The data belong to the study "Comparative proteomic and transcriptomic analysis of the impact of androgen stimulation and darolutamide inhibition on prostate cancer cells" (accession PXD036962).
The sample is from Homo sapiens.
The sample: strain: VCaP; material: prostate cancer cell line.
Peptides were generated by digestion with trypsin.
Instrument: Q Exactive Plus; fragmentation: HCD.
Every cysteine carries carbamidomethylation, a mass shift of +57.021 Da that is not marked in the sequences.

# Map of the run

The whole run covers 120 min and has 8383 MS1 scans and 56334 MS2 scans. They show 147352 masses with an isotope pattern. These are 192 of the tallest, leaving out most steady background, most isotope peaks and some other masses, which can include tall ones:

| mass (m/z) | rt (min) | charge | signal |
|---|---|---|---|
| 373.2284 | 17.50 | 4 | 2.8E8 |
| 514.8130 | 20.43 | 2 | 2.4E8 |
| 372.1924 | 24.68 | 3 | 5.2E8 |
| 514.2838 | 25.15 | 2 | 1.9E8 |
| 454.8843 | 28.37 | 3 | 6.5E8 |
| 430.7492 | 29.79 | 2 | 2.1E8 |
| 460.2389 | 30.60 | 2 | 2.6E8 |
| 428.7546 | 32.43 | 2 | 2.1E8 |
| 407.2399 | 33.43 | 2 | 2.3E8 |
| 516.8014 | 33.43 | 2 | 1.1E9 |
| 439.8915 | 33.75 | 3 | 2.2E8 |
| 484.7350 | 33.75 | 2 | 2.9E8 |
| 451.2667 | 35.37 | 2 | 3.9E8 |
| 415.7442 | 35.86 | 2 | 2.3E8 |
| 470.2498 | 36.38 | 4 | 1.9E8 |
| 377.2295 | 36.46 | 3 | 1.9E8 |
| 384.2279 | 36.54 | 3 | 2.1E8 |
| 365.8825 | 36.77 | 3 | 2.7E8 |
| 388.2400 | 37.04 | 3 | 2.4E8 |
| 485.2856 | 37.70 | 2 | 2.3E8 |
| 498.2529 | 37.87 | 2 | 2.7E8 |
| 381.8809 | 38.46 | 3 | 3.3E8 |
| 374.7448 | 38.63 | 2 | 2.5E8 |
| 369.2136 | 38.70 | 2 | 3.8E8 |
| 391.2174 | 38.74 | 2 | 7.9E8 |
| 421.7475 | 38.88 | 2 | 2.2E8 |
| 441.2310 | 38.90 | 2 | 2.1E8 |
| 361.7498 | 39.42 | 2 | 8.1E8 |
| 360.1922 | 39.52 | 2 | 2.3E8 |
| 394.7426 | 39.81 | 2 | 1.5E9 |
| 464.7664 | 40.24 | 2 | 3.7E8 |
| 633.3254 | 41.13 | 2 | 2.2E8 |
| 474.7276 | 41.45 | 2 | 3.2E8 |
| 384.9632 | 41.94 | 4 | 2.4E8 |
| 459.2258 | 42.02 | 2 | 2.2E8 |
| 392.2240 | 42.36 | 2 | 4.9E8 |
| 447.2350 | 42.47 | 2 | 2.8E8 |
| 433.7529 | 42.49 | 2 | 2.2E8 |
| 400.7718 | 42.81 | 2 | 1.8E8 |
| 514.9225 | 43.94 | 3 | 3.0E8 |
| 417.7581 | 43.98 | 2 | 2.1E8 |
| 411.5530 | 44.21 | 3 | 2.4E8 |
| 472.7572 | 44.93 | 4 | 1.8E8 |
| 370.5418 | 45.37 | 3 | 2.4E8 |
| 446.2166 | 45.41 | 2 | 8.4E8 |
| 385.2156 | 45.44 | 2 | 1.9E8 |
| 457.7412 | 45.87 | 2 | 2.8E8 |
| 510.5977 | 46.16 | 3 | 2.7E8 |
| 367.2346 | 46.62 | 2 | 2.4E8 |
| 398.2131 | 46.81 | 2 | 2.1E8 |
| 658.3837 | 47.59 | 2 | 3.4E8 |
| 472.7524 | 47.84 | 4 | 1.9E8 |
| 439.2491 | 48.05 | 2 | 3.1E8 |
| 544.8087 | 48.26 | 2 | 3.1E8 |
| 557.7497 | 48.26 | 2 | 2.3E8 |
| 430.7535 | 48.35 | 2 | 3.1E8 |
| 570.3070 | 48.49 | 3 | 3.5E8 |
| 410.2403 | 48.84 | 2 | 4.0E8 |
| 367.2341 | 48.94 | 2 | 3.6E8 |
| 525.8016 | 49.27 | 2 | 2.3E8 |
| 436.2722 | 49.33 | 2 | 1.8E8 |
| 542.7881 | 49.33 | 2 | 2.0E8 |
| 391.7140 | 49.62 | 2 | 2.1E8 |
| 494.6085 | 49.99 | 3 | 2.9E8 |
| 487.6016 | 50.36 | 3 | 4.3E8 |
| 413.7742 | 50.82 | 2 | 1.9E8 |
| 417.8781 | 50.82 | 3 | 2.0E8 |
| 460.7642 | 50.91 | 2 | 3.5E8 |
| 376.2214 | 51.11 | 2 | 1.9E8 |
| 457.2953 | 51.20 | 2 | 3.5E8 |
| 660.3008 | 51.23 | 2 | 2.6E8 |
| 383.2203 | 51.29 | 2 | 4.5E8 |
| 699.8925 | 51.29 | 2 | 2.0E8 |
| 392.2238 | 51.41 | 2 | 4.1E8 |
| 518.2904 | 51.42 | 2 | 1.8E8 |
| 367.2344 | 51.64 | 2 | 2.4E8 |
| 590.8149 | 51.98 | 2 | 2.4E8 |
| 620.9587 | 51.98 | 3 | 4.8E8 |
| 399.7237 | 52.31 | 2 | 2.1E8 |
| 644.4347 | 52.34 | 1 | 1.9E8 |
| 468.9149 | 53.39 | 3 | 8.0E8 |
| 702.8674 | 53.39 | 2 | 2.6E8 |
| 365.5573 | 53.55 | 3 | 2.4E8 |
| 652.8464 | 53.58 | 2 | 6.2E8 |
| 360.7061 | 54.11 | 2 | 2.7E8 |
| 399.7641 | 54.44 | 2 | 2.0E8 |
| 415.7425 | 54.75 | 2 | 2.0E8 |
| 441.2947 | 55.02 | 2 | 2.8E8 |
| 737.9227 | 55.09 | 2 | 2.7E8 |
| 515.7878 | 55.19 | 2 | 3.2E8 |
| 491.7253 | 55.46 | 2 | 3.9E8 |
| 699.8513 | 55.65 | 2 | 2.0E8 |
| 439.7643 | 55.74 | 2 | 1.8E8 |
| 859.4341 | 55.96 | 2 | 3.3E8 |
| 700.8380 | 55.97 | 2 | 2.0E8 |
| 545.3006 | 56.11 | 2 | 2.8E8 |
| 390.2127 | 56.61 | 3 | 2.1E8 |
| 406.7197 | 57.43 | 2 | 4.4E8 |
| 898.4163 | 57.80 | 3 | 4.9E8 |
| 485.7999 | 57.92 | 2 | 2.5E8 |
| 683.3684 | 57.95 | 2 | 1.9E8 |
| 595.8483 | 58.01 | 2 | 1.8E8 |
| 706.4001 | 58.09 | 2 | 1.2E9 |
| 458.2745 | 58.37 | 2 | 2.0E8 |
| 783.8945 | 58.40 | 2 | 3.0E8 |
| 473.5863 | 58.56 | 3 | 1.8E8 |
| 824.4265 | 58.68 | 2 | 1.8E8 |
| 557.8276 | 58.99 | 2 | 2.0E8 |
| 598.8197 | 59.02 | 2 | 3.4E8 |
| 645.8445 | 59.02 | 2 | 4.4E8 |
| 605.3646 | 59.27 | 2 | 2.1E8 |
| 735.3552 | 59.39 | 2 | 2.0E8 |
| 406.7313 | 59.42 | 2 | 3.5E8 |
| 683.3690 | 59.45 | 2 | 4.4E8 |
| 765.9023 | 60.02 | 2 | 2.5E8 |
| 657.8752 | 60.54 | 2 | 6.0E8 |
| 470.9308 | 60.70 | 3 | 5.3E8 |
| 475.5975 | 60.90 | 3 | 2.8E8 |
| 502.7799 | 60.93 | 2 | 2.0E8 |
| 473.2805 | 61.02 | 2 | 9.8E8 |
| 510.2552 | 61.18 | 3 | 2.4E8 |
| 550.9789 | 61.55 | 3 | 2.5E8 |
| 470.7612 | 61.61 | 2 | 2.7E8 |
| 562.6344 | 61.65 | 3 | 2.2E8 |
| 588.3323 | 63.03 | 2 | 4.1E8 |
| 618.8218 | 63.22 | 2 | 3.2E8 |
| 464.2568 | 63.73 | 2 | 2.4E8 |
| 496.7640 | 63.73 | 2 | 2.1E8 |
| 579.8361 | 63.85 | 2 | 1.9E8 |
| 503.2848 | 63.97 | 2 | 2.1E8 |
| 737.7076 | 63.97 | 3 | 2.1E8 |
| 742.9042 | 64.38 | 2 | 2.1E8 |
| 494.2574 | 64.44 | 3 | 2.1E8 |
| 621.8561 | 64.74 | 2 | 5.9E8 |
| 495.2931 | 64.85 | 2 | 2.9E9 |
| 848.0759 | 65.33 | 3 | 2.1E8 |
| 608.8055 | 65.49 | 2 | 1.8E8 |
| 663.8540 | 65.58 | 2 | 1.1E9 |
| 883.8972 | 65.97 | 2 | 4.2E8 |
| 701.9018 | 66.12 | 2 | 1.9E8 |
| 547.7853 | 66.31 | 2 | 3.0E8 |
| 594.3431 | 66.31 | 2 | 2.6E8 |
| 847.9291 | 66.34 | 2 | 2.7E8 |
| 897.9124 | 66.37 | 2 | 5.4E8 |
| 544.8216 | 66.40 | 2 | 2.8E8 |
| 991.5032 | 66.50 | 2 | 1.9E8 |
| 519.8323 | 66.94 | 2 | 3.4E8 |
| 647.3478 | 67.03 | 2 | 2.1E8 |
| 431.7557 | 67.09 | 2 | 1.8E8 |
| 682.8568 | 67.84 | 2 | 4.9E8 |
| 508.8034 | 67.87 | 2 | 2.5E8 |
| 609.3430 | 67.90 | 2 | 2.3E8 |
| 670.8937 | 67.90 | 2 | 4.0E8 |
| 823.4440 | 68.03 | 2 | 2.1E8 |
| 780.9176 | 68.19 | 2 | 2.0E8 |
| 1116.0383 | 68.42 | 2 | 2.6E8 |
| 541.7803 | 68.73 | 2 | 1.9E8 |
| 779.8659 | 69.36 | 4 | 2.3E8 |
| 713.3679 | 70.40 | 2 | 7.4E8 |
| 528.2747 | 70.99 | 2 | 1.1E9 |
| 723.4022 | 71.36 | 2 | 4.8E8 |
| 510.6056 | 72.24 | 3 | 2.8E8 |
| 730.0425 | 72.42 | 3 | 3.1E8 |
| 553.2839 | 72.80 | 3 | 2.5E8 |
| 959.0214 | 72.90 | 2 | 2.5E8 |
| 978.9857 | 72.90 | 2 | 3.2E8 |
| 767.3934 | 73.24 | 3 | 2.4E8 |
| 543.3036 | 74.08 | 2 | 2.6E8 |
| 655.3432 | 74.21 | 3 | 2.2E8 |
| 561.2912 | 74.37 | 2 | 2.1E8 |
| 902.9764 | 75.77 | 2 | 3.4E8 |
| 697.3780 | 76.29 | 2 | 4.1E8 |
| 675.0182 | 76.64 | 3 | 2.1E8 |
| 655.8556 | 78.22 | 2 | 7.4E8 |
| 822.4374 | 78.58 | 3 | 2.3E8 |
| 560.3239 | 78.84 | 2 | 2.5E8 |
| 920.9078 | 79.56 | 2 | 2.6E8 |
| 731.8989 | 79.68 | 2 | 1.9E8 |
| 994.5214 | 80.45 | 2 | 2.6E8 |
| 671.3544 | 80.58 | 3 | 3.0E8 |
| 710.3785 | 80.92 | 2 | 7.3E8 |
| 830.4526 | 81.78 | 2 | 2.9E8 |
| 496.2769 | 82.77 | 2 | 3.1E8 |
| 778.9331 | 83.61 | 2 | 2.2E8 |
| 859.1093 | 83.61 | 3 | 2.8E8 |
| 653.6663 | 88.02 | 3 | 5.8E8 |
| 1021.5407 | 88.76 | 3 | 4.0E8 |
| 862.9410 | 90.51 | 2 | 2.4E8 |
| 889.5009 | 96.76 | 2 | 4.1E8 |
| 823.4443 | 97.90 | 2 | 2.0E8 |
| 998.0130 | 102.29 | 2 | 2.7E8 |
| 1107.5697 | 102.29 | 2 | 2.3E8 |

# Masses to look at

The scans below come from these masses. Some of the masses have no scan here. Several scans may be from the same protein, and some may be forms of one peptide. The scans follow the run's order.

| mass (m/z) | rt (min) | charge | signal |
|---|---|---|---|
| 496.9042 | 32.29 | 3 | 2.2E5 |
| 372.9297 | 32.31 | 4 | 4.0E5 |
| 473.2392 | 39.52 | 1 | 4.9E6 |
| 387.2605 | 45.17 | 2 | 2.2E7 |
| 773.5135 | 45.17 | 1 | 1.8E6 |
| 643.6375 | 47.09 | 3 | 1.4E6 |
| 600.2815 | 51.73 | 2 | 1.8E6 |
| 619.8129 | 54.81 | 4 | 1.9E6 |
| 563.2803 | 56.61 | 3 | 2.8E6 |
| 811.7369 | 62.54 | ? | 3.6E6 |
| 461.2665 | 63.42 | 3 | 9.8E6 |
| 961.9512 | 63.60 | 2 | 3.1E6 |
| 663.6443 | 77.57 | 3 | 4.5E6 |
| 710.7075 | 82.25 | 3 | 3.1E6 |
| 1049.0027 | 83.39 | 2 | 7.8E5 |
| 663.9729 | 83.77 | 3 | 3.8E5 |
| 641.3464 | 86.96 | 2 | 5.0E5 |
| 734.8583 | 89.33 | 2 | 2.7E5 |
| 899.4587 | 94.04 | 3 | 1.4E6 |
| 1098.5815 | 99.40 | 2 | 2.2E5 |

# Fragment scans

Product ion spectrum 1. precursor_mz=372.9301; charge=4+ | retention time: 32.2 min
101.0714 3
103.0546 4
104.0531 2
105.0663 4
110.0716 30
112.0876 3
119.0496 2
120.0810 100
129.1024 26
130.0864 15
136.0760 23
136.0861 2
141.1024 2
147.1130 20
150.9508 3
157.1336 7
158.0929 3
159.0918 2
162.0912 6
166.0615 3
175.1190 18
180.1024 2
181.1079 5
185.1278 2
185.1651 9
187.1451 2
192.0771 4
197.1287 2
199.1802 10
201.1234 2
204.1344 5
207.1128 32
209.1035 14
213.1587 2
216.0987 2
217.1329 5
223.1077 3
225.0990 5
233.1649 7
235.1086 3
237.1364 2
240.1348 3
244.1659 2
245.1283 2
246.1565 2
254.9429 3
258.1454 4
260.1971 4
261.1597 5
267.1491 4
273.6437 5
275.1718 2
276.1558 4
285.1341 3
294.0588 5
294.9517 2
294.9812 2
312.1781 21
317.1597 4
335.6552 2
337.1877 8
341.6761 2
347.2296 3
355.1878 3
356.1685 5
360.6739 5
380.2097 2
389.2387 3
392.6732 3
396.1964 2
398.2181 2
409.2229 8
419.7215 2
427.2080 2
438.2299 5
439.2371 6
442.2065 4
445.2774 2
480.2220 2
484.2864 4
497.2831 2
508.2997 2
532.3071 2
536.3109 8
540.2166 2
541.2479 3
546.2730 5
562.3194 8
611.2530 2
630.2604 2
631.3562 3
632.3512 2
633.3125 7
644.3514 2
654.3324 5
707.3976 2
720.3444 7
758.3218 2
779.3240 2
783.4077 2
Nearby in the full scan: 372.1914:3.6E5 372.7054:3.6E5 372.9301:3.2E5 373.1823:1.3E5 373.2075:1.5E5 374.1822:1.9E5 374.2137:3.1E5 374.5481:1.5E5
Marked peaks: {"Imm-Q": 101.0714, "Imm-H": 110.0716, "Imm-R-NH3": 112.0876, "Imm-F": 120.0810, "y1-NH3": 158.0929, "y1": 175.1190, "a2": 267.1491, "y2": 312.1781, "y6++": 396.1964, "y3": 427.2080, "int. HLND": 480.2220, "y4": 541.2479, "y5": 654.3324}
Proposed sequence: FFSQTSHLNDHR (prob. 0.99)

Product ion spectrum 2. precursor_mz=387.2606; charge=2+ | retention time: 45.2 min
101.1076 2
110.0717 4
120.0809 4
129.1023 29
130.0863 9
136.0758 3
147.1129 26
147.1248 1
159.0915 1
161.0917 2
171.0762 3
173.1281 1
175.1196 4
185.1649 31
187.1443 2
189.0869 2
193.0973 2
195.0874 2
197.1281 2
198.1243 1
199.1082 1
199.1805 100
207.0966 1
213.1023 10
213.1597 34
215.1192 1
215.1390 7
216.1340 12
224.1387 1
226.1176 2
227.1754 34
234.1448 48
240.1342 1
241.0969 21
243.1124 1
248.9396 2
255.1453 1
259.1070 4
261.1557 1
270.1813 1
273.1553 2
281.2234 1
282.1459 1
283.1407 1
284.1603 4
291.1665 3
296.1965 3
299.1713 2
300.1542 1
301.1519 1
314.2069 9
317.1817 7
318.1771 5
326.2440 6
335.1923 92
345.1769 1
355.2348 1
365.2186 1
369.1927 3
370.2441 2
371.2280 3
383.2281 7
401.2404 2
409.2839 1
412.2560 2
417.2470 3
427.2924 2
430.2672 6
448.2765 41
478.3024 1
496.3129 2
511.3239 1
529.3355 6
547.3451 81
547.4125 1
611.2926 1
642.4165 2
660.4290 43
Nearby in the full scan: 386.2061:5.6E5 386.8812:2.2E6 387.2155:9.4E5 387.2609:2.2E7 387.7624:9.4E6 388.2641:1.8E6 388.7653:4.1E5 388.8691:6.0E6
Marked peaks: {"Imm-K": 101.1076, "y1-H2O": 129.1023, "y1-NH3": 130.0863, "y1": 147.1129, "int. TS-CO": 161.0917, "int. TS-H2O": 171.0762, "int. LV-CO": 185.1649, "int. IT-CO": 187.1443, "int. TS": 189.0869, "int. IT-H2O": 197.1281, "a2": 199.1805, "int. LV": 213.1597, "int. IT": 215.1390, "y2-H2O": 216.1340, "b2": 227.1754, "y2": 234.1448, "int. VIT-H2O": 296.1965, "int. VIT": 314.2069, "y3-H2O": 317.1817, "b3": 326.2440, "y3": 335.1923, "int. VITS": 401.2404, "int. LVIT": 427.2924, "y4-H2O": 430.2672, "y4": 448.2765, "y5-H2O": 529.3355, "y5": 547.3451, "y6-H2O": 642.4165, "y6": 660.4290}
Proposed sequence: ILVITSK (prob. 0.99)

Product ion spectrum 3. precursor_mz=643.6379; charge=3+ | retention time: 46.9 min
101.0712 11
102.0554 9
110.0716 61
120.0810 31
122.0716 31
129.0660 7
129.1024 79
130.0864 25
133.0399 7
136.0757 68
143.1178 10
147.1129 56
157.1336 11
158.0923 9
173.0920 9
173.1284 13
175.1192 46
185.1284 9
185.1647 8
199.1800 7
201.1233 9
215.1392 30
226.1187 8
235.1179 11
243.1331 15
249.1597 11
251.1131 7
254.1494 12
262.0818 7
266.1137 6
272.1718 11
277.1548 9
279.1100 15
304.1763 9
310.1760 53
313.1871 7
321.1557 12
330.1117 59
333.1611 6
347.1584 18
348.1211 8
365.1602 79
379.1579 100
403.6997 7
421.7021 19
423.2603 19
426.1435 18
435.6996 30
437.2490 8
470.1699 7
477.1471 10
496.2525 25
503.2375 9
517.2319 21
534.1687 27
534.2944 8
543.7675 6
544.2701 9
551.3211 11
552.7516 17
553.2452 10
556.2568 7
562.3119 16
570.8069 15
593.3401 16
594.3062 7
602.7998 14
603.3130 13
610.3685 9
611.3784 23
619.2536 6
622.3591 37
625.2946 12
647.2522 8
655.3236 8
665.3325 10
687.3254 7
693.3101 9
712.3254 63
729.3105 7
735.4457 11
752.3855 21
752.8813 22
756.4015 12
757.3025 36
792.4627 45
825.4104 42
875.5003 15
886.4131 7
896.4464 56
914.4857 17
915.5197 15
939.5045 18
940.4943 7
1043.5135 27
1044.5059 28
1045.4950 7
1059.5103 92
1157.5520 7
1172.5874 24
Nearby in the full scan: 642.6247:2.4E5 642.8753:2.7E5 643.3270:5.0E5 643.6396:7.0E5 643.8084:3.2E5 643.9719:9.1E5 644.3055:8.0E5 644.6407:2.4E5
Marked peaks: {"Imm-E": 102.0554, "Imm-H": 110.0716, "Imm-Y": 136.0757, "y1-NH3": 158.0923, "y1": 175.1192, "y2-NH3": 321.1557, "b6++": 379.1579, "b3": 426.1435, "b7++": 435.6996, "y4": 496.2525, "b8++": 517.2319, "b9++": 552.7516, "y5": 625.2946, "y11++": 655.3236, "y6": 712.3254, "a6": 729.3105, "y13++": 752.3855, "y13++ iso1": 752.8813, "b6": 757.3025, "y7": 825.4104, "y8": 896.4464, "y9": 1059.5103, "y10": 1172.5874}
Proposed sequence: [Formyl]-HEMPPHIYAISESAYR (prob. 0.85)

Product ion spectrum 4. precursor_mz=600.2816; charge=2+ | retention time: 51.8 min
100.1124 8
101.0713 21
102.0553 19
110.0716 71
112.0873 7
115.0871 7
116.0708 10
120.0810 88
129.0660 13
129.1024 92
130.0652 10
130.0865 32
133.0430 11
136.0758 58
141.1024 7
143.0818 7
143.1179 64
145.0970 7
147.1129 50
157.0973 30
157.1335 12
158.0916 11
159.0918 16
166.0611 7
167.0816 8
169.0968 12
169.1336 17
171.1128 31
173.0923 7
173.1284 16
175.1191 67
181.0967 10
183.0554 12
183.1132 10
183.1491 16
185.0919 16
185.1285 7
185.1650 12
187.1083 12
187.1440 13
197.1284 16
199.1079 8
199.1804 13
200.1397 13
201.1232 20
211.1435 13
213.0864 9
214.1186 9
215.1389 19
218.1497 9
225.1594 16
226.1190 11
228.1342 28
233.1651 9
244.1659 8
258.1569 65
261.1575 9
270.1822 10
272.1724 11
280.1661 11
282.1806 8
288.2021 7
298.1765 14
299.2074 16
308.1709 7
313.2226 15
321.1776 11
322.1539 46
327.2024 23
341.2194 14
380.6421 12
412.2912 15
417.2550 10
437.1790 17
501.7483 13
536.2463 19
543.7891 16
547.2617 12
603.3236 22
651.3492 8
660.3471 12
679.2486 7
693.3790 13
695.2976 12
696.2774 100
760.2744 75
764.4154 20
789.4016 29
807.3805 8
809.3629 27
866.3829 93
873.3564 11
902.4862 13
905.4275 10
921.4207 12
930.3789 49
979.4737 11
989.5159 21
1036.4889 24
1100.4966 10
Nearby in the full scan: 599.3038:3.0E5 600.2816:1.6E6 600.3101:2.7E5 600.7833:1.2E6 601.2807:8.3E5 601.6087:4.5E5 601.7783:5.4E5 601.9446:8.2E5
Marked peaks: {"Imm-R-NH3": 112.0873, "a2": 129.1024, "Imm-C(cam)": 133.0430, "Imm-Y": 136.0758, "b2": 157.0973, "y1-NH3": 158.0916, "y1": 175.1191, "int. GLG": 228.1342, "y2-CH4SO": 258.1569, "b3": 270.1822, "a4": 299.2074, "y2": 322.1539, "b4": 327.2024, "int. GLGI": 341.2194, "y5++": 380.6421, "y3": 437.1790, "y4-CH4SO": 536.2463, "y5-CH4SO": 696.2774, "y5": 760.2744, "y6-CH4SO": 809.3629, "y7-CH4SO": 866.3829, "y6": 873.3564, "y7": 930.3789, "y9-CH4SO": 1036.4889, "y9": 1100.4966}
Proposed sequence: VGLGICYDM[Oxidation]R (prob. 0.99)

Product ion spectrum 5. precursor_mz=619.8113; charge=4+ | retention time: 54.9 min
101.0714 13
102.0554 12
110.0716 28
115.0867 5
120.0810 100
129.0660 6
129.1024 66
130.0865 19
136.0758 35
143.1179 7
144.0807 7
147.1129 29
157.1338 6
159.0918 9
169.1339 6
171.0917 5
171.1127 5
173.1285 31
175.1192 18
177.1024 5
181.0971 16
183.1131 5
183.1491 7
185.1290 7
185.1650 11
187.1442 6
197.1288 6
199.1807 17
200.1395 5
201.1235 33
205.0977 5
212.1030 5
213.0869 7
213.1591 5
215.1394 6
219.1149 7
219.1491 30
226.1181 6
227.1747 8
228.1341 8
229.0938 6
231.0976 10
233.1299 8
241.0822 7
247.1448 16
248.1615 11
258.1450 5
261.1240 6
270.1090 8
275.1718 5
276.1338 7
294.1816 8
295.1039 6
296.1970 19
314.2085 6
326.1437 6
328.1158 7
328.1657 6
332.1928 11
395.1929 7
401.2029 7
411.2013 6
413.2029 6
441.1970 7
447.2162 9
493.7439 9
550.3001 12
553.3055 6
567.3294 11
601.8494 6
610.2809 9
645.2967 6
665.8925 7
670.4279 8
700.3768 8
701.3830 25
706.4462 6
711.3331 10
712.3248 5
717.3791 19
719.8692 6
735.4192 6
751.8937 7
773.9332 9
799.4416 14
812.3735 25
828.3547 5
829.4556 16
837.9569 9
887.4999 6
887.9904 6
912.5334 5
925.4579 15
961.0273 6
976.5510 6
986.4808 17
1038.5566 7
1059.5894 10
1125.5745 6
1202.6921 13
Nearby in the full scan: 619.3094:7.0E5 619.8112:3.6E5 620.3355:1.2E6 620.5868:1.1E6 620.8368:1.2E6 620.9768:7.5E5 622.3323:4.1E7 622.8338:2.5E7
Marked peaks: {"Imm-E": 102.0554, "Imm-F": 120.0810, "y1-H2O": 129.1024, "y1-NH3": 130.0865, "y1": 147.1129, "y2": 248.1615, "int. PGD": 270.1090, "int. AFG": 276.1338, "int. PNN": 326.1437, "y9++": 493.7439, "b5-NH3": 550.3001, "b5": 567.3294, "y12++": 645.2967, "y6": 717.3791, "b7": 735.4192, "y9": 986.4808}
Proposed sequence: KLPNNPAFGFVSSEPGDPEKDTK isolated at M+2 (prob. 0.90)

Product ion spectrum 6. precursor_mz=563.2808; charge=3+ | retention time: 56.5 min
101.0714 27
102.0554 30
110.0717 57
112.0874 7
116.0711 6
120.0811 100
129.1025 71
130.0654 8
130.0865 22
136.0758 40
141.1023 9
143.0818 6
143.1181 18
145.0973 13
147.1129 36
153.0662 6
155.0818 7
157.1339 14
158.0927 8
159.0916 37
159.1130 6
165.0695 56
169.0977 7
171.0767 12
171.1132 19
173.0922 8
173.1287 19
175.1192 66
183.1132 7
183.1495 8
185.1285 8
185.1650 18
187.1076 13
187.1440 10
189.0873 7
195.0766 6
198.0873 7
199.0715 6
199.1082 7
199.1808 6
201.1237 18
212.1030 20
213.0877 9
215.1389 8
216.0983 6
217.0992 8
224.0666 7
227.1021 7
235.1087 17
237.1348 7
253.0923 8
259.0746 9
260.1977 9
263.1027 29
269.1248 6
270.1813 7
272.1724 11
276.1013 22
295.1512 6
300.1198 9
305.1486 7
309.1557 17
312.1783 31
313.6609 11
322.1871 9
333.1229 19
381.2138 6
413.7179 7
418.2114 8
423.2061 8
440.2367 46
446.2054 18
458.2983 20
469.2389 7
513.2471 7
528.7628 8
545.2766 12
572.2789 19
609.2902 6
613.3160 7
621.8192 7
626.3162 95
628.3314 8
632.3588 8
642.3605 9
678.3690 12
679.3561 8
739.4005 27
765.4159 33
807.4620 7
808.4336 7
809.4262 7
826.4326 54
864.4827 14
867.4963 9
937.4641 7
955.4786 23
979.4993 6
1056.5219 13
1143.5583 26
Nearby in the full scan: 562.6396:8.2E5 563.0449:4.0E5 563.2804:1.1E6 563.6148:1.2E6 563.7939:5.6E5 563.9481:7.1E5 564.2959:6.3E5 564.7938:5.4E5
Marked peaks: {"Imm-Q": 101.0714, "Imm-E": 102.0554, "Imm-H": 110.0717, "Imm-R-NH3": 112.0874, "y1-NH3": 158.0927, "Imm-W": 159.0916, "y1": 175.1192, "b2-CH4SO": 212.1030, "b2-NH3": 259.0746, "b3-CH4SO": 269.1248, "int. GLV": 270.1813, "b2": 276.1013, "y2-NH3": 295.1512, "y4-NH3++": 305.1486, "y2": 312.1783, "y4++": 313.6609, "b3": 333.1229, "y6++": 413.7179, "a4": 418.2114, "y3-NH3": 423.2061, "y3": 440.2367, "b4": 446.2054, "y7-H2O++": 469.2389, "y8++": 528.7628, "b5": 545.2766, "y9++": 572.2789, "y4-NH3": 609.2902, "y10++": 621.8192, "y4": 626.3162, "y5": 739.4005, "y6": 826.4326, "y7-H2O": 937.4641, "y7": 955.4786, "y8": 1056.5219, "y9": 1143.5583}
Proposed sequence: M[Oxidation]QGLVSTESLWQHR (prob. 0.99)

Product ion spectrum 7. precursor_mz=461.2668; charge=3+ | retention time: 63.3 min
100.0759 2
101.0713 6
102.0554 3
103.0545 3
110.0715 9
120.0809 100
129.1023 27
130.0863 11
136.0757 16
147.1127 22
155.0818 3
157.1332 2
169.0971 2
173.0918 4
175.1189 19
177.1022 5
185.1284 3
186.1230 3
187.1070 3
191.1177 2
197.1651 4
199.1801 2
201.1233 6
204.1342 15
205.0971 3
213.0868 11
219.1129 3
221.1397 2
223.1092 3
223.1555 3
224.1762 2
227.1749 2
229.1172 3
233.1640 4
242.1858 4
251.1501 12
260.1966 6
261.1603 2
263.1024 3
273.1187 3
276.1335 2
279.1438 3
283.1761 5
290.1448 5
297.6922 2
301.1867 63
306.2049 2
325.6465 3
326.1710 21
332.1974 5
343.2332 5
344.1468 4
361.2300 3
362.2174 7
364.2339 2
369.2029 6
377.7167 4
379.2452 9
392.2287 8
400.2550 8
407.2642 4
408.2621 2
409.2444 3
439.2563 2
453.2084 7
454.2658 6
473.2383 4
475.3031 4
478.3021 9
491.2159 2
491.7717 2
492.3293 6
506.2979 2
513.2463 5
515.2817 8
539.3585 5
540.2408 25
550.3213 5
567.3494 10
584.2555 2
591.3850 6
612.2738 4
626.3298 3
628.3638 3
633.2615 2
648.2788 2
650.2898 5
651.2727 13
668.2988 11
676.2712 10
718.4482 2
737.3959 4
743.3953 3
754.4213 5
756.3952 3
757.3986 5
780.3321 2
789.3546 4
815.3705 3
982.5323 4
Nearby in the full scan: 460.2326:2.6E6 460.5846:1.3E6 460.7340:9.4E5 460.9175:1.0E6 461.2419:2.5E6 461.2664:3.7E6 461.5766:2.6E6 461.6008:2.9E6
Marked peaks: {"Imm-H": 110.0715, "Imm-F": 120.0809, "y1-H2O": 129.1023, "y1-NH3": 130.0863, "y1": 147.1127, "int. PG": 155.0818, "y2-H2O": 186.1230, "y2-NH3": 187.1070, "int. DI-CO": 201.1233, "y2": 204.1342, "int. IH-CO": 223.1555, "b2-H2O": 224.1762, "int. DI": 229.1172, "int. LF-CO": 233.1640, "b2": 242.1858, "int. IH": 251.1501, "int. LF": 261.1603, "int. FD": 263.1024, "y3-H2O": 283.1761, "y3": 301.1867, "int. DID": 344.1468, "b3-H2O": 361.2300, "b3-NH3": 362.2174, "int. IHL": 364.2339, "b6-NH3++": 369.2029, "b6++": 377.7167, "b3": 379.2452, "y4": 400.2550, "b4-NH3": 475.3031, "int. FDID": 491.2159, "b8++": 491.7717, "b4": 492.3293, "int. HLFD": 513.2463, "y5": 515.2817, "y6": 628.3638, "b6-NH3": 737.3959, "y7": 743.3953, "b6": 754.4213, "b8": 982.5323}
Proposed sequence: KIHLFDIDVPGK (prob. 0.99)
Probable co-eluting peptide: KLPDIFQSYDR/3 at m/z 461.24, with y1 175.1189, y2 290.1448, y3 453.2084, b4 454.2658, y4 540.2408, b5 567.3494, y5 668.2988, y6 815.3705

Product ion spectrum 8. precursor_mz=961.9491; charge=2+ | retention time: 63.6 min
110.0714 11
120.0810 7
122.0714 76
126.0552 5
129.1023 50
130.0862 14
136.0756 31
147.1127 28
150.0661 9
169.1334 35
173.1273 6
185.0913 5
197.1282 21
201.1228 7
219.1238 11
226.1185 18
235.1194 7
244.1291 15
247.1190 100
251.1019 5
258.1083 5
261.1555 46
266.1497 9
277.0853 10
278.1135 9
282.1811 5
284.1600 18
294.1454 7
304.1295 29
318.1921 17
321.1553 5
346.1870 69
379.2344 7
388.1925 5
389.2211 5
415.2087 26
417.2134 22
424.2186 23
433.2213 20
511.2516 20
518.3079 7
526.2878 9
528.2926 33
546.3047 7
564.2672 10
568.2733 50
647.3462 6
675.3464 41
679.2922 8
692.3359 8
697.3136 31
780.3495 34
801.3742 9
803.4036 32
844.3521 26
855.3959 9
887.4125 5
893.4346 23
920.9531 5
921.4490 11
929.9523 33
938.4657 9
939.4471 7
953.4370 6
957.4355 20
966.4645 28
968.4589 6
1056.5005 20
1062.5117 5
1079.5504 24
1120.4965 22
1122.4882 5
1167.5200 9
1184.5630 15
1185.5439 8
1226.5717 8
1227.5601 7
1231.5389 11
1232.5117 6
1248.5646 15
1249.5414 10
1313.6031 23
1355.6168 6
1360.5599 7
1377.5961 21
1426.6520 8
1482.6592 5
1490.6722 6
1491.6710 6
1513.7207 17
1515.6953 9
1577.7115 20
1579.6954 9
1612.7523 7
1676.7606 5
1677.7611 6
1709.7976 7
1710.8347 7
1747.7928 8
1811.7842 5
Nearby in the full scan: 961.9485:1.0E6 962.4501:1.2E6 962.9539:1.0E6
Marked peaks: {"Imm-H": 110.0714, "y1-H2O": 129.1023, "y1-NH3": 130.0862, "Imm-Y": 136.0756, "y1": 147.1127, "b2": 235.1194, "y2-NH3": 244.1291, "y2": 261.1555, "y3": 424.2186, "y4": 511.2516, "y5": 568.2733, "y6": 697.3136, "precursor-NH3++": 953.4370, "b10": 1226.5717, "b11": 1355.6168, "b13-NH3": 1482.6592}
Proposed sequence: HPVS[Formyl]LEQYLMEGSYNK (prob. 0.75)

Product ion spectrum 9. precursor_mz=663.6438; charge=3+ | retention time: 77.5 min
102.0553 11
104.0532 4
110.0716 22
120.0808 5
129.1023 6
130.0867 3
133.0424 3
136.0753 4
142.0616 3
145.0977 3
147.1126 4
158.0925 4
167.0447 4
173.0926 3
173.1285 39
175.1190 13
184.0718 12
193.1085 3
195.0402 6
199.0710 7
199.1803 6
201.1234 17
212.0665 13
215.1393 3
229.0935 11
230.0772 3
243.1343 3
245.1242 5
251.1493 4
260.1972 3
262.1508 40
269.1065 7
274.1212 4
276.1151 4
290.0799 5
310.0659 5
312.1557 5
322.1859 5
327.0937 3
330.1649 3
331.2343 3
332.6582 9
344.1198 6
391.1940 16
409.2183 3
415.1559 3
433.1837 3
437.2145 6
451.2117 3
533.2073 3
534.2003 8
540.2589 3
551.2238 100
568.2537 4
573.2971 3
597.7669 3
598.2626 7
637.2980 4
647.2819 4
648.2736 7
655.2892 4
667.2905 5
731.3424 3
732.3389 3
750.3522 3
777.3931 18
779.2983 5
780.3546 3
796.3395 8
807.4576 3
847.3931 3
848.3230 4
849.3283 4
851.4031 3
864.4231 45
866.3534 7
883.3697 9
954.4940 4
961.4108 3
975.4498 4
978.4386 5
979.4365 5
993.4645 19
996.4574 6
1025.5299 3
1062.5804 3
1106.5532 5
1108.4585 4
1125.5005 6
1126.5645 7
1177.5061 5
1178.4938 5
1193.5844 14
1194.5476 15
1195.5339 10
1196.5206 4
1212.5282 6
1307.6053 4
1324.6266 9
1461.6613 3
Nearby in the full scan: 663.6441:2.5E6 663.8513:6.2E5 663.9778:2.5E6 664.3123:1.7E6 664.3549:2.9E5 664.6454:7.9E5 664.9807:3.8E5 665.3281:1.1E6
Marked peaks: {"Imm-E": 102.0553, "Imm-M": 104.0532, "Imm-H": 110.0716, "Imm-C(cam)": 133.0424, "y1-NH3": 158.0925, "y1": 175.1190, "b2-NH3": 212.0665, "int. LE-CO": 215.1393, "b2": 229.0935, "int. ND": 230.0772, "int. LE": 243.1343, "y2-NH3": 245.1242, "int. LH": 251.1493, "y2": 262.1508, "int. HM": 269.1065, "int. IC": 274.1212, "y4++": 276.1151, "int. CE": 290.0799, "int. SLE-H2O": 312.1557, "int. ALH": 322.1859, "b3-NH3": 327.0937, "int. SLE": 330.1649, "y5++": 332.6582, "b3": 344.1198, "y3": 391.1940, "b4": 415.1559, "b8-H2O++": 433.1837, "int. DALH": 437.2145, "y4-H2O": 533.2073, "y4-NH3": 534.2003, "y4": 551.2238, "b11-H2O++": 597.7669, "b11-NH3++": 598.2626, "b6-H2O": 647.2819, "b6-NH3": 648.2736, "y12++": 731.3424, "y6": 777.3931, "b7": 796.3395, "y7-NH3": 847.3931, "y7": 864.4231, "b8-NH3": 866.3534, "b8": 883.3697, "y8-H2O": 975.4498, "b9-H2O": 978.4386, "b9-NH3": 979.4365, "y8": 993.4645, "b9": 996.4574, "y9": 1106.5532, "b10": 1125.5005, "y10": 1193.5844, "b11": 1212.5282, "b12-H2O": 1307.6053, "y11": 1324.6266}
Proposed sequence: NNDALHMSLESLICESR (prob. 0.99)
Probable co-eluting peptide: TVTAM[Oxidation]DVVYALK/2 at m/z 663.85, with y1 147.1126, b2 201.1234, y2 260.1972, y3 331.2343, y7 807.4576, y8 954.4940, y9 1025.5299

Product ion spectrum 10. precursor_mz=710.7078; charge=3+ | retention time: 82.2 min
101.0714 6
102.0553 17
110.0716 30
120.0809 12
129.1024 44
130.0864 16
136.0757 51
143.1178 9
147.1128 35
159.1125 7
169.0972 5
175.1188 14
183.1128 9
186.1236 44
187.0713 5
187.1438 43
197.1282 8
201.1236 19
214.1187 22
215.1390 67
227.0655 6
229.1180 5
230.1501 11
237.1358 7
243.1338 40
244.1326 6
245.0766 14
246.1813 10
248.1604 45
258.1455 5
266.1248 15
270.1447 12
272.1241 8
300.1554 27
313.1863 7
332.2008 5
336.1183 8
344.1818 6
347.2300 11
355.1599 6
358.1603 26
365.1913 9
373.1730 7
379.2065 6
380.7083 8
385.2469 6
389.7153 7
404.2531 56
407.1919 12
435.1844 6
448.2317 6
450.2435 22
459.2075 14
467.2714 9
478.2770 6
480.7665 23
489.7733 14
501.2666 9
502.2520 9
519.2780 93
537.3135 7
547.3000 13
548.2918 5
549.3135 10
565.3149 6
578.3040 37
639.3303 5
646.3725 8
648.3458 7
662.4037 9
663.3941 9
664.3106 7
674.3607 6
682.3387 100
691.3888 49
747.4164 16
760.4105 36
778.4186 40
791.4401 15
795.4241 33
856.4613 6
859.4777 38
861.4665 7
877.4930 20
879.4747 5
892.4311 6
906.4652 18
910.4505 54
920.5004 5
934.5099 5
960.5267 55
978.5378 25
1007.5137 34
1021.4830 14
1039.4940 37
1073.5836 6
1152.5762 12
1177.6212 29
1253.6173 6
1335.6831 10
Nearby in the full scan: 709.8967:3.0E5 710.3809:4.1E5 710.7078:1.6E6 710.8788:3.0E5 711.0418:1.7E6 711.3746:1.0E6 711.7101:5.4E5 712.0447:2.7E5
Marked peaks: {"Imm-Q": 101.0714, "Imm-E": 102.0553, "Imm-H": 110.0716, "y1-H2O": 129.1024, "y1-NH3": 130.0864, "Imm-Y": 136.0757, "y1": 147.1128, "int. LS-H2O": 183.1128, "a2": 186.1236, "int. TL-CO": 187.1438, "int. TL-H2O": 197.1282, "int. LS": 201.1236, "b2": 214.1187, "int. TL": 215.1390, "int. ED-H2O": 227.0655, "int. DL": 229.1180, "y2-H2O": 230.1501, "int. VH": 237.1358, "int. LE": 243.1338, "int. ED": 245.0766, "y2": 248.1604, "int. GVT": 258.1455, "int. HQ": 266.1248, "int. N[Deamidated]GV": 272.1241, "b3": 313.1863, "int. YN[Deamidated]G": 336.1183, "int. TLE": 344.1818, "y3": 347.2300, "int. LED": 358.1603, "int. VHQ": 365.1913, "int. N[Deamidated]GVT": 373.1730, "int. HQL": 379.2065, "b7-H2O++": 380.7083, "b7++": 389.7153, "y4": 404.2531, "int. YN[Deamidated]GV": 435.1844, "b4": 450.2435, "int. TLED": 459.2075, "int. VHQL": 478.2770, "b9-H2O++": 480.7665, "b9++": 489.7733, "y5-H2O": 501.2666, "y5-NH3": 502.2520, "y5": 519.2780, "b10-H2O++": 537.3135, "b5": 578.3040, "a6": 663.3941, "b6-NH3": 674.3607, "y6": 682.3387, "b6": 691.3888, "b7-H2O": 760.4105, "b7": 778.4186, "y7": 795.4241, "b8-H2O": 859.4777, "b8": 877.4930, "y8": 910.4505, "b9-H2O": 960.5267, "b9": 978.5378, "y9-H2O": 1021.4830, "y9": 1039.4940, "y10": 1152.5762, "y11": 1253.6173, "b12": 1335.6831}
Proposed sequence: NVVHQLSVTLEDLYN[Deamidated]GVTK (prob. 0.99)

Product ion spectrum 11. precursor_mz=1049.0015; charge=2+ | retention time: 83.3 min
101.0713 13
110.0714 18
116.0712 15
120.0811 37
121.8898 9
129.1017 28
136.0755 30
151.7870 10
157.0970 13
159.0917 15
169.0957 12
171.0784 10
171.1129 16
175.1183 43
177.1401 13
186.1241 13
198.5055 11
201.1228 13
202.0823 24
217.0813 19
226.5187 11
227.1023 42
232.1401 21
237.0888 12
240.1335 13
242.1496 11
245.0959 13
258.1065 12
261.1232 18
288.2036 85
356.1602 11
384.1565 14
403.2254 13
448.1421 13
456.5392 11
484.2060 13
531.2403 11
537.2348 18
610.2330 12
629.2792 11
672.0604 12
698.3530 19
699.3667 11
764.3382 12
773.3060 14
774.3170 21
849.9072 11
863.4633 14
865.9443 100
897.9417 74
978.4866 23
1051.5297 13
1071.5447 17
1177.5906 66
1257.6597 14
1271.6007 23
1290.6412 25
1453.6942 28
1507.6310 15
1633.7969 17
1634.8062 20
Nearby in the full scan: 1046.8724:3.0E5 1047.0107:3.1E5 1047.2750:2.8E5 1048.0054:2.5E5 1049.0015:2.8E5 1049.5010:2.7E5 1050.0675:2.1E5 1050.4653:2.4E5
Marked peaks: {"Imm-Q": 101.0713, "Imm-F": 120.0811, "Imm-Y": 136.0755, "y1": 175.1183, "b2": 202.0823, "y2": 288.2036, "y3": 403.2254, "y7": 863.4633, "y15-CH4SO++": 865.9443, "y15++": 897.9417, "y8": 978.4866, "y10": 1177.5906}
Proposed sequence: SNTPPM[Oxidation]YLQADIEAFDIR (prob. 0.90)

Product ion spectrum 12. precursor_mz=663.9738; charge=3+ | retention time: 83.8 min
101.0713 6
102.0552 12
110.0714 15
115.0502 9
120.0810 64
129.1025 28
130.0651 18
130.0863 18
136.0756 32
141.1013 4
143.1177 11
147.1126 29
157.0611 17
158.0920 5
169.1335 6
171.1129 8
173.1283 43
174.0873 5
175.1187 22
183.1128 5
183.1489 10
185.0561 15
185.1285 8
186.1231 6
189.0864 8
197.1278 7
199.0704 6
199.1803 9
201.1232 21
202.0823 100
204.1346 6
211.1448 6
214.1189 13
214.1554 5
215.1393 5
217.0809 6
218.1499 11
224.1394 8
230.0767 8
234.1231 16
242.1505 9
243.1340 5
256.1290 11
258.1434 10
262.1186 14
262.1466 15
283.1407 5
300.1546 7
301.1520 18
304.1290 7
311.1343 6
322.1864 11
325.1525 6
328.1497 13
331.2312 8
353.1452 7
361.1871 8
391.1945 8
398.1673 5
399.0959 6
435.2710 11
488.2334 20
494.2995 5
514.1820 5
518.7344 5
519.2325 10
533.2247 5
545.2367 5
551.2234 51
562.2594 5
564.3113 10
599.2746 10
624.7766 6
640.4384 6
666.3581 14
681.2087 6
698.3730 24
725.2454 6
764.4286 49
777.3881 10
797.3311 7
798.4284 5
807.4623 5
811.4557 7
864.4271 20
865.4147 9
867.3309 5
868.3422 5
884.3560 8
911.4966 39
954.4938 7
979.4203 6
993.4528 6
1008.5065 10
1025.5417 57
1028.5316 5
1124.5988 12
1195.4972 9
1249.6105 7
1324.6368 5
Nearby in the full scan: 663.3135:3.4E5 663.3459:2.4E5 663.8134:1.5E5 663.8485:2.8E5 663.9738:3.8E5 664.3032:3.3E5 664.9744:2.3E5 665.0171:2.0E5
Against scan 9, this peptide measures about 0.99 Da heavier. Shared peaks include that scan's y1, y2, y3, y4, y6, y7, y8 and y11. Shifted by that mass: that scan's b2 to 230.0767, b7 to 797.3311, b8 to 884.3560.
Marked peaks: {"Imm-E": 102.0552, "Imm-H": 110.0714, "y1-NH3": 158.0920, "y1": 175.1187, "a2": 202.0823, "b2": 230.0767, "y2": 262.1466, "int. DAL": 300.1546, "int. ALH": 322.1864, "y3": 391.1945, "y8-H2O++": 488.2334, "y4": 551.2234, "y6": 777.3881, "b7": 797.3311, "y7": 864.4271, "b8-NH3": 867.3309, "b8-NH3 iso1": 868.3422, "b8": 884.3560, "b9-H2O": 979.4203, "y8": 993.4528, "b11-H2O": 1195.4972, "y11": 1324.6368}
Proposed sequence: NN[Deamidated]DALHMSLESLICESR (prob. 0.55); alternatively N[Deamidated]NDALHMSLESLICESR (prob. 0.45)
Too few site-determining ions to place the modification firmly.

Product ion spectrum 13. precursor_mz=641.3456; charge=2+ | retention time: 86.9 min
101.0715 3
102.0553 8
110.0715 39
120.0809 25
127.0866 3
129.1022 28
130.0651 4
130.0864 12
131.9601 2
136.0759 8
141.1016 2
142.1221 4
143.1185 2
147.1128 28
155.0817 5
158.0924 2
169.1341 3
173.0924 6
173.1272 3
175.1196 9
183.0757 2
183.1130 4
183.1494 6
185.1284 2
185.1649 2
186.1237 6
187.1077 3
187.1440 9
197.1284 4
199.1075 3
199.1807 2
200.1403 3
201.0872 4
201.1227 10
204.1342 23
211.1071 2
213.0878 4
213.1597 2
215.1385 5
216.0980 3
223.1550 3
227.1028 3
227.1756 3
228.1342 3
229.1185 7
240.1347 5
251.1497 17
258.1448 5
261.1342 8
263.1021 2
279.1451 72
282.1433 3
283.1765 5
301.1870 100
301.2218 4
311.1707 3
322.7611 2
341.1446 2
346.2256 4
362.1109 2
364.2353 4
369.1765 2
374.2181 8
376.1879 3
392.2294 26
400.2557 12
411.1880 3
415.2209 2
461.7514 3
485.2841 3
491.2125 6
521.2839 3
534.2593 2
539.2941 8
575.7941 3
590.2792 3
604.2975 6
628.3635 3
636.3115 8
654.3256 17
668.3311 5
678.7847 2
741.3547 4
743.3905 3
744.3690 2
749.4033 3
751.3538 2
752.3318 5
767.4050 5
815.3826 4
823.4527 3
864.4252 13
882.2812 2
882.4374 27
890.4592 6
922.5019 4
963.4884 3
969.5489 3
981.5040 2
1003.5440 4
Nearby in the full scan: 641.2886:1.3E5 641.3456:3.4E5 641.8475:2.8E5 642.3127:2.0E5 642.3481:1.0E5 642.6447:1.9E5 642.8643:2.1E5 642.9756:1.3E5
Compared with scan 7, this peptide measures about 100.10 Da lighter. Recurring here: that scan's y1, y2, y3, y4, y6 and y7. Shifted by that mass: that scan's b3 to 279.1451 (b2 here), b4 to 392.2294 (b3 here), b6 to 654.3256 (b5 here), b8 to 882.4374 (b7 here).
Marked peaks: {"Imm-H": 110.0715, "Imm-F": 120.0809, "int. PG-CO": 127.0866, "y1-H2O": 129.1022, "y1-NH3": 130.0864, "y1": 147.1128, "int. PG": 155.0817, "int. VP-CO": 169.1341, "y2-H2O": 186.1237, "y2-NH3": 187.1077, "int. VP": 197.1284, "int. DI-CO": 201.1227, "y2": 204.1342, "int. DI": 229.1185, "a2": 251.1497, "y5++": 258.1448, "b2-H2O": 261.1342, "int. FD": 263.1021, "b2": 279.1451, "y3-H2O": 283.1765, "y3": 301.1870, "a3": 364.2353, "int. DVPG": 369.1765, "b3-H2O": 374.2181, "int. LFD": 376.1879, "b3": 392.2294, "y4": 400.2557, "int. FDID": 491.2125, "b4-H2O": 521.2839, "b4": 539.2941, "y6": 628.3635, "b5-H2O": 636.3115, "b5": 654.3256, "y7": 743.3905, "b6-H2O": 749.4033, "b6": 767.4050, "b7-H2O": 864.4252, "b7": 882.4374, "y8": 890.4592, "b8-H2O": 963.4884, "b8": 981.5040, "y9": 1003.5440}
Proposed sequence: [Formyl]-IHLFDIDVPGK (prob. 0.85)

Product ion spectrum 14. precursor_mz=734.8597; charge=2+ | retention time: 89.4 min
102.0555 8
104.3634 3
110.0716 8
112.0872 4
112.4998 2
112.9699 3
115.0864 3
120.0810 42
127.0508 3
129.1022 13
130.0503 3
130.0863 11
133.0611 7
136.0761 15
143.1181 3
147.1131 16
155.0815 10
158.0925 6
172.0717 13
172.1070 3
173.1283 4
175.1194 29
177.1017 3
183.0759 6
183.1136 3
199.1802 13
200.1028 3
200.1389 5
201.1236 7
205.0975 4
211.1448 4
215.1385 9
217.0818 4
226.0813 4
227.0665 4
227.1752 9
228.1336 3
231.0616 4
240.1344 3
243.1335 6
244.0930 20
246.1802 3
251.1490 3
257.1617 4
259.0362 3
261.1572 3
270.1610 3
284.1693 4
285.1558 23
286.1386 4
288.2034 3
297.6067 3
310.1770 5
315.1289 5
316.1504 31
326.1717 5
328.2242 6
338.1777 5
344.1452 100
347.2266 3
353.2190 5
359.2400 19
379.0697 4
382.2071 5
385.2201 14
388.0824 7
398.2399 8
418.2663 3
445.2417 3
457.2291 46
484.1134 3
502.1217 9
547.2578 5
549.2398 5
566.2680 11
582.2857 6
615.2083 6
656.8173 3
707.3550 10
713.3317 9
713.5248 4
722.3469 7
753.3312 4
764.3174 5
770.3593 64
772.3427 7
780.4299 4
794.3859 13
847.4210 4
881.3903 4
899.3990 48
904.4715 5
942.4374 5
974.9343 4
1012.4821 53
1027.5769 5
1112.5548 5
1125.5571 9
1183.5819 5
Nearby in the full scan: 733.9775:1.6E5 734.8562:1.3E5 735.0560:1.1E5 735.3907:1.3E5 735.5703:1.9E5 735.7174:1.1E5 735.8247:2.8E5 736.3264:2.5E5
Marked peaks: {"Imm-E": 102.0555, "Imm-R-NH3": 112.0872, "Imm-F": 120.0810, "Imm-Y": 136.0761, "y1-NH3": 158.0925, "y1": 175.1194, "int. GF-CO": 177.1017, "int. LL-CO": 199.1802, "int. GF": 205.0975, "int. LE-CO": 215.1385, "int. LL": 227.1752, "b2": 231.0616, "int. LE": 243.1335, "a3": 316.1504, "y2": 338.1777, "b3": 344.1452, "b4": 457.2291, "y4-NH3": 549.2398, "y4": 566.2680, "y5": 713.3317, "y6-NH3": 753.3312, "y6": 770.3593, "y7-H2O": 881.3903, "y7": 899.3990, "y8": 1012.4821, "y9": 1125.5571}
Proposed sequence: [Formyl]-SDLLLEGFNNYR (prob. 0.85)

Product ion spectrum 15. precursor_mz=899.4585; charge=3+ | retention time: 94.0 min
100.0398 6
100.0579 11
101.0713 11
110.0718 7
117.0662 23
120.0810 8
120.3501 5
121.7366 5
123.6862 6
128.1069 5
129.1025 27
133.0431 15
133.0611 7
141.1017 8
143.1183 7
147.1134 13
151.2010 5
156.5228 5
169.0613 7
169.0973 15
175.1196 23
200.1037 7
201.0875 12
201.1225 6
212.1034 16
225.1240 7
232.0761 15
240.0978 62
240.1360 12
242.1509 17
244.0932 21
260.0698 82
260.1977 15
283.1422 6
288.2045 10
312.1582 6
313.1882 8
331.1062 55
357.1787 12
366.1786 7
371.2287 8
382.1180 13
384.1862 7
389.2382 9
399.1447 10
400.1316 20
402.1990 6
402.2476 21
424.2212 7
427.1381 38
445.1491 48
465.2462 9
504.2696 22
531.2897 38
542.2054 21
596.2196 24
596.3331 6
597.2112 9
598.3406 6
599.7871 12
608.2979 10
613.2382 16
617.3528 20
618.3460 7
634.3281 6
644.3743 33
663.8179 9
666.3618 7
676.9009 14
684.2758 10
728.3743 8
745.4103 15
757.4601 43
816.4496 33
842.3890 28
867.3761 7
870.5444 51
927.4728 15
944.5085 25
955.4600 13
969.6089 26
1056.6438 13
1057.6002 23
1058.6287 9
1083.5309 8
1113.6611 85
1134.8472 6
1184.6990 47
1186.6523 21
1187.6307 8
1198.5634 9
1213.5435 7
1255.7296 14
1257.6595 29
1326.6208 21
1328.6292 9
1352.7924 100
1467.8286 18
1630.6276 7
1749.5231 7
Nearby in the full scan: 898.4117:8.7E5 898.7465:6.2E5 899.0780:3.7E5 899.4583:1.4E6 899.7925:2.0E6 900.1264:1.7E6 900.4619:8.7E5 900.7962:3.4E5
Marked peaks: {"Imm-Q": 101.0713, "y1-H2O": 129.1025, "y1": 147.1134, "y2": 260.1977, "int. QIA": 313.1882, "int. DLQ": 357.1787, "y3-H2O": 371.2287, "y3": 389.2382, "y4": 504.2696, "b11++": 599.7871, "b6-H2O": 608.2979, "y5": 617.3528, "b12++": 663.8179, "y6-NH3": 728.3743, "y6": 745.4103, "y7": 816.4496, "b8": 842.3890, "y8-NH3": 927.4728, "y8": 944.5085, "b9": 955.4600, "y9": 1057.6002, "b10": 1083.5309, "y10": 1186.6523, "b11": 1198.5634, "y11": 1257.6595, "b12": 1326.6208}
Proposed sequence: KLD[Dehydrated]GETTDLQDQIAELQAQIDELK (prob. 0.50); alternatively KLDGETTD[Dehydrated]LQDQIAELQAQIDELK (prob. 0.15); alternatively KLDGE[Dehydrated]TTDLQDQIAELQAQIDELK (prob. 0.10); alternatively KLDGET[Dehydrated]TDLQDQIAELQAQIDELK (prob. 0.10)
Too few site-determining ions to place the modification firmly.

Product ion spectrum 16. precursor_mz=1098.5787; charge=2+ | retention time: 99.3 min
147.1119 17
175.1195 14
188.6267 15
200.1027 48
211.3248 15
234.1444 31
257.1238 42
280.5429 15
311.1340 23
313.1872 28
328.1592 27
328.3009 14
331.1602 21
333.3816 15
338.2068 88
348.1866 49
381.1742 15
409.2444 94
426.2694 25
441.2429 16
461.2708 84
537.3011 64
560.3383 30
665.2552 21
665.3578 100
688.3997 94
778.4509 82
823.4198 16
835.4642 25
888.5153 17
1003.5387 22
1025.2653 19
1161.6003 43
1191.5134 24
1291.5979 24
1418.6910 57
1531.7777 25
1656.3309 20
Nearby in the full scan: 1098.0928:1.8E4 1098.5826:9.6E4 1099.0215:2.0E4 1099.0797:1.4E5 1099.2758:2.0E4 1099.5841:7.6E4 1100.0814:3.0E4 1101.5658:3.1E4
Marked peaks: {"y1": 147.1119, "int. AQ": 200.1027, "y2": 234.1444, "int. QQ": 257.1238, "int. LAQ": 313.1872, "int. AQQ": 328.1592, "y3-NH3": 331.1602, "b3": 338.2068, "y3": 348.1866, "b4": 409.2444, "int. LLAQ": 426.2694, "int. LAQQ": 441.2429, "y4": 461.2708, "b5": 537.3011, "y5": 560.3383, "b6": 665.3578, "y7": 688.3997, "b7": 778.4509, "b8": 835.4642, "y9": 888.5153, "y10": 1003.5387, "y12": 1161.6003, "b13-NH3": 1291.5979, "y15": 1418.6910, "y16": 1531.7777}
Proposed sequence: [Gln->pyro-Glu]-QLLAQQLGAESADSIGAVLNSK (prob. 0.99)

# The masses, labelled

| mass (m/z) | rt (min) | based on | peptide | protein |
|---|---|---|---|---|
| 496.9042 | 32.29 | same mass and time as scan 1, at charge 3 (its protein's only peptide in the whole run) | FFSQTSHLNDHR | ZIK1 (rests on one peptide) |
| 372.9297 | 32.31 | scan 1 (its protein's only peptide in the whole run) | FFSQTSHLNDHR | ZIK1 (rests on one peptide) |
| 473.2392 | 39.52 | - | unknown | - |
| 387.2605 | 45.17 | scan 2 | ILVITSK | DNAJA4 |
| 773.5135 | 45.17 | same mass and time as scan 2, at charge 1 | ILVITSK | DNAJA4 |
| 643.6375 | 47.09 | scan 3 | [Formyl]-HEMPPHIYAISESAYR | MYH10 |
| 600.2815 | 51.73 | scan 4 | VGLGICYDM[Oxidation]R | NIT2 |
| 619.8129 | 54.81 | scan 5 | KLPNNPAFGFVSSEPGDPEKDTK isolated at M+2 | MTCL2 |
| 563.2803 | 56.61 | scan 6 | M[Oxidation]QGLVSTESLWQHR | FOXRED2 |
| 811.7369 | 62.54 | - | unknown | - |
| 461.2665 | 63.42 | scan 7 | KIHLFDIDVPGK | NIT2 |
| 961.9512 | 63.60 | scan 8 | HPVS[Formyl]LEQYLMEGSYNK (uncertain) | PSMD8, if the peptide is right |
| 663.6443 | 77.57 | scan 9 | NNDALHMSLESLICESR | MYO6 |
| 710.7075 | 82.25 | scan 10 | NVVHQLSVTLEDLYN[Deamidated]GVTK | DNAJA4 |
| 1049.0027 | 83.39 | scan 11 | SNTPPM[Oxidation]YLQADIEAFDIR | METTL14 |
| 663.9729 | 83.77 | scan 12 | NN[Deamidated]DALHMSLESLICESR (site uncertain) | MYO6 |
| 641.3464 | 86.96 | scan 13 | [Formyl]-IHLFDIDVPGK | NIT2 |
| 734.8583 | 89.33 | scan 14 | [Formyl]-SDLLLEGFNNYR | MYH10 |
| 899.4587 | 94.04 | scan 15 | KLD[Dehydrated]GETTDLQDQIAELQAQIDELK (site uncertain) | MYH10 |
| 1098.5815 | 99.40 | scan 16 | [Gln->pyro-Glu]-QLLAQQLGAESADSIGAVLNSK | METTL14 |

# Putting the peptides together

- Scans 2 and 10: 2 peptides of DnaJ homolog subfamily A member 4 (DNAJA4, Q8WW22). These scans cover residues 107-125 and 285-291 of its 397 residues.
- Scans 3, 14 and 15: 3 peptides of Myosin-10 (MYH10, P35580). These scans cover residues 148-163, 297-308 and 1059-1082 of its 1976 residues.
- Scans 4, 7 and 13: 3 peptides of Omega-amidase NIT2 (NIT2, Q9NQR4). These scans cover residues 112-123 and 148-157 of its 276 residues.
- Scans 11 and 16: 2 peptides of N(6)-adenosine-methyltransferase non-catalytic subunit METTL14 (METTL14, Q9HCE5). These scans cover residues 17-38 and 163-180 of its 456 residues.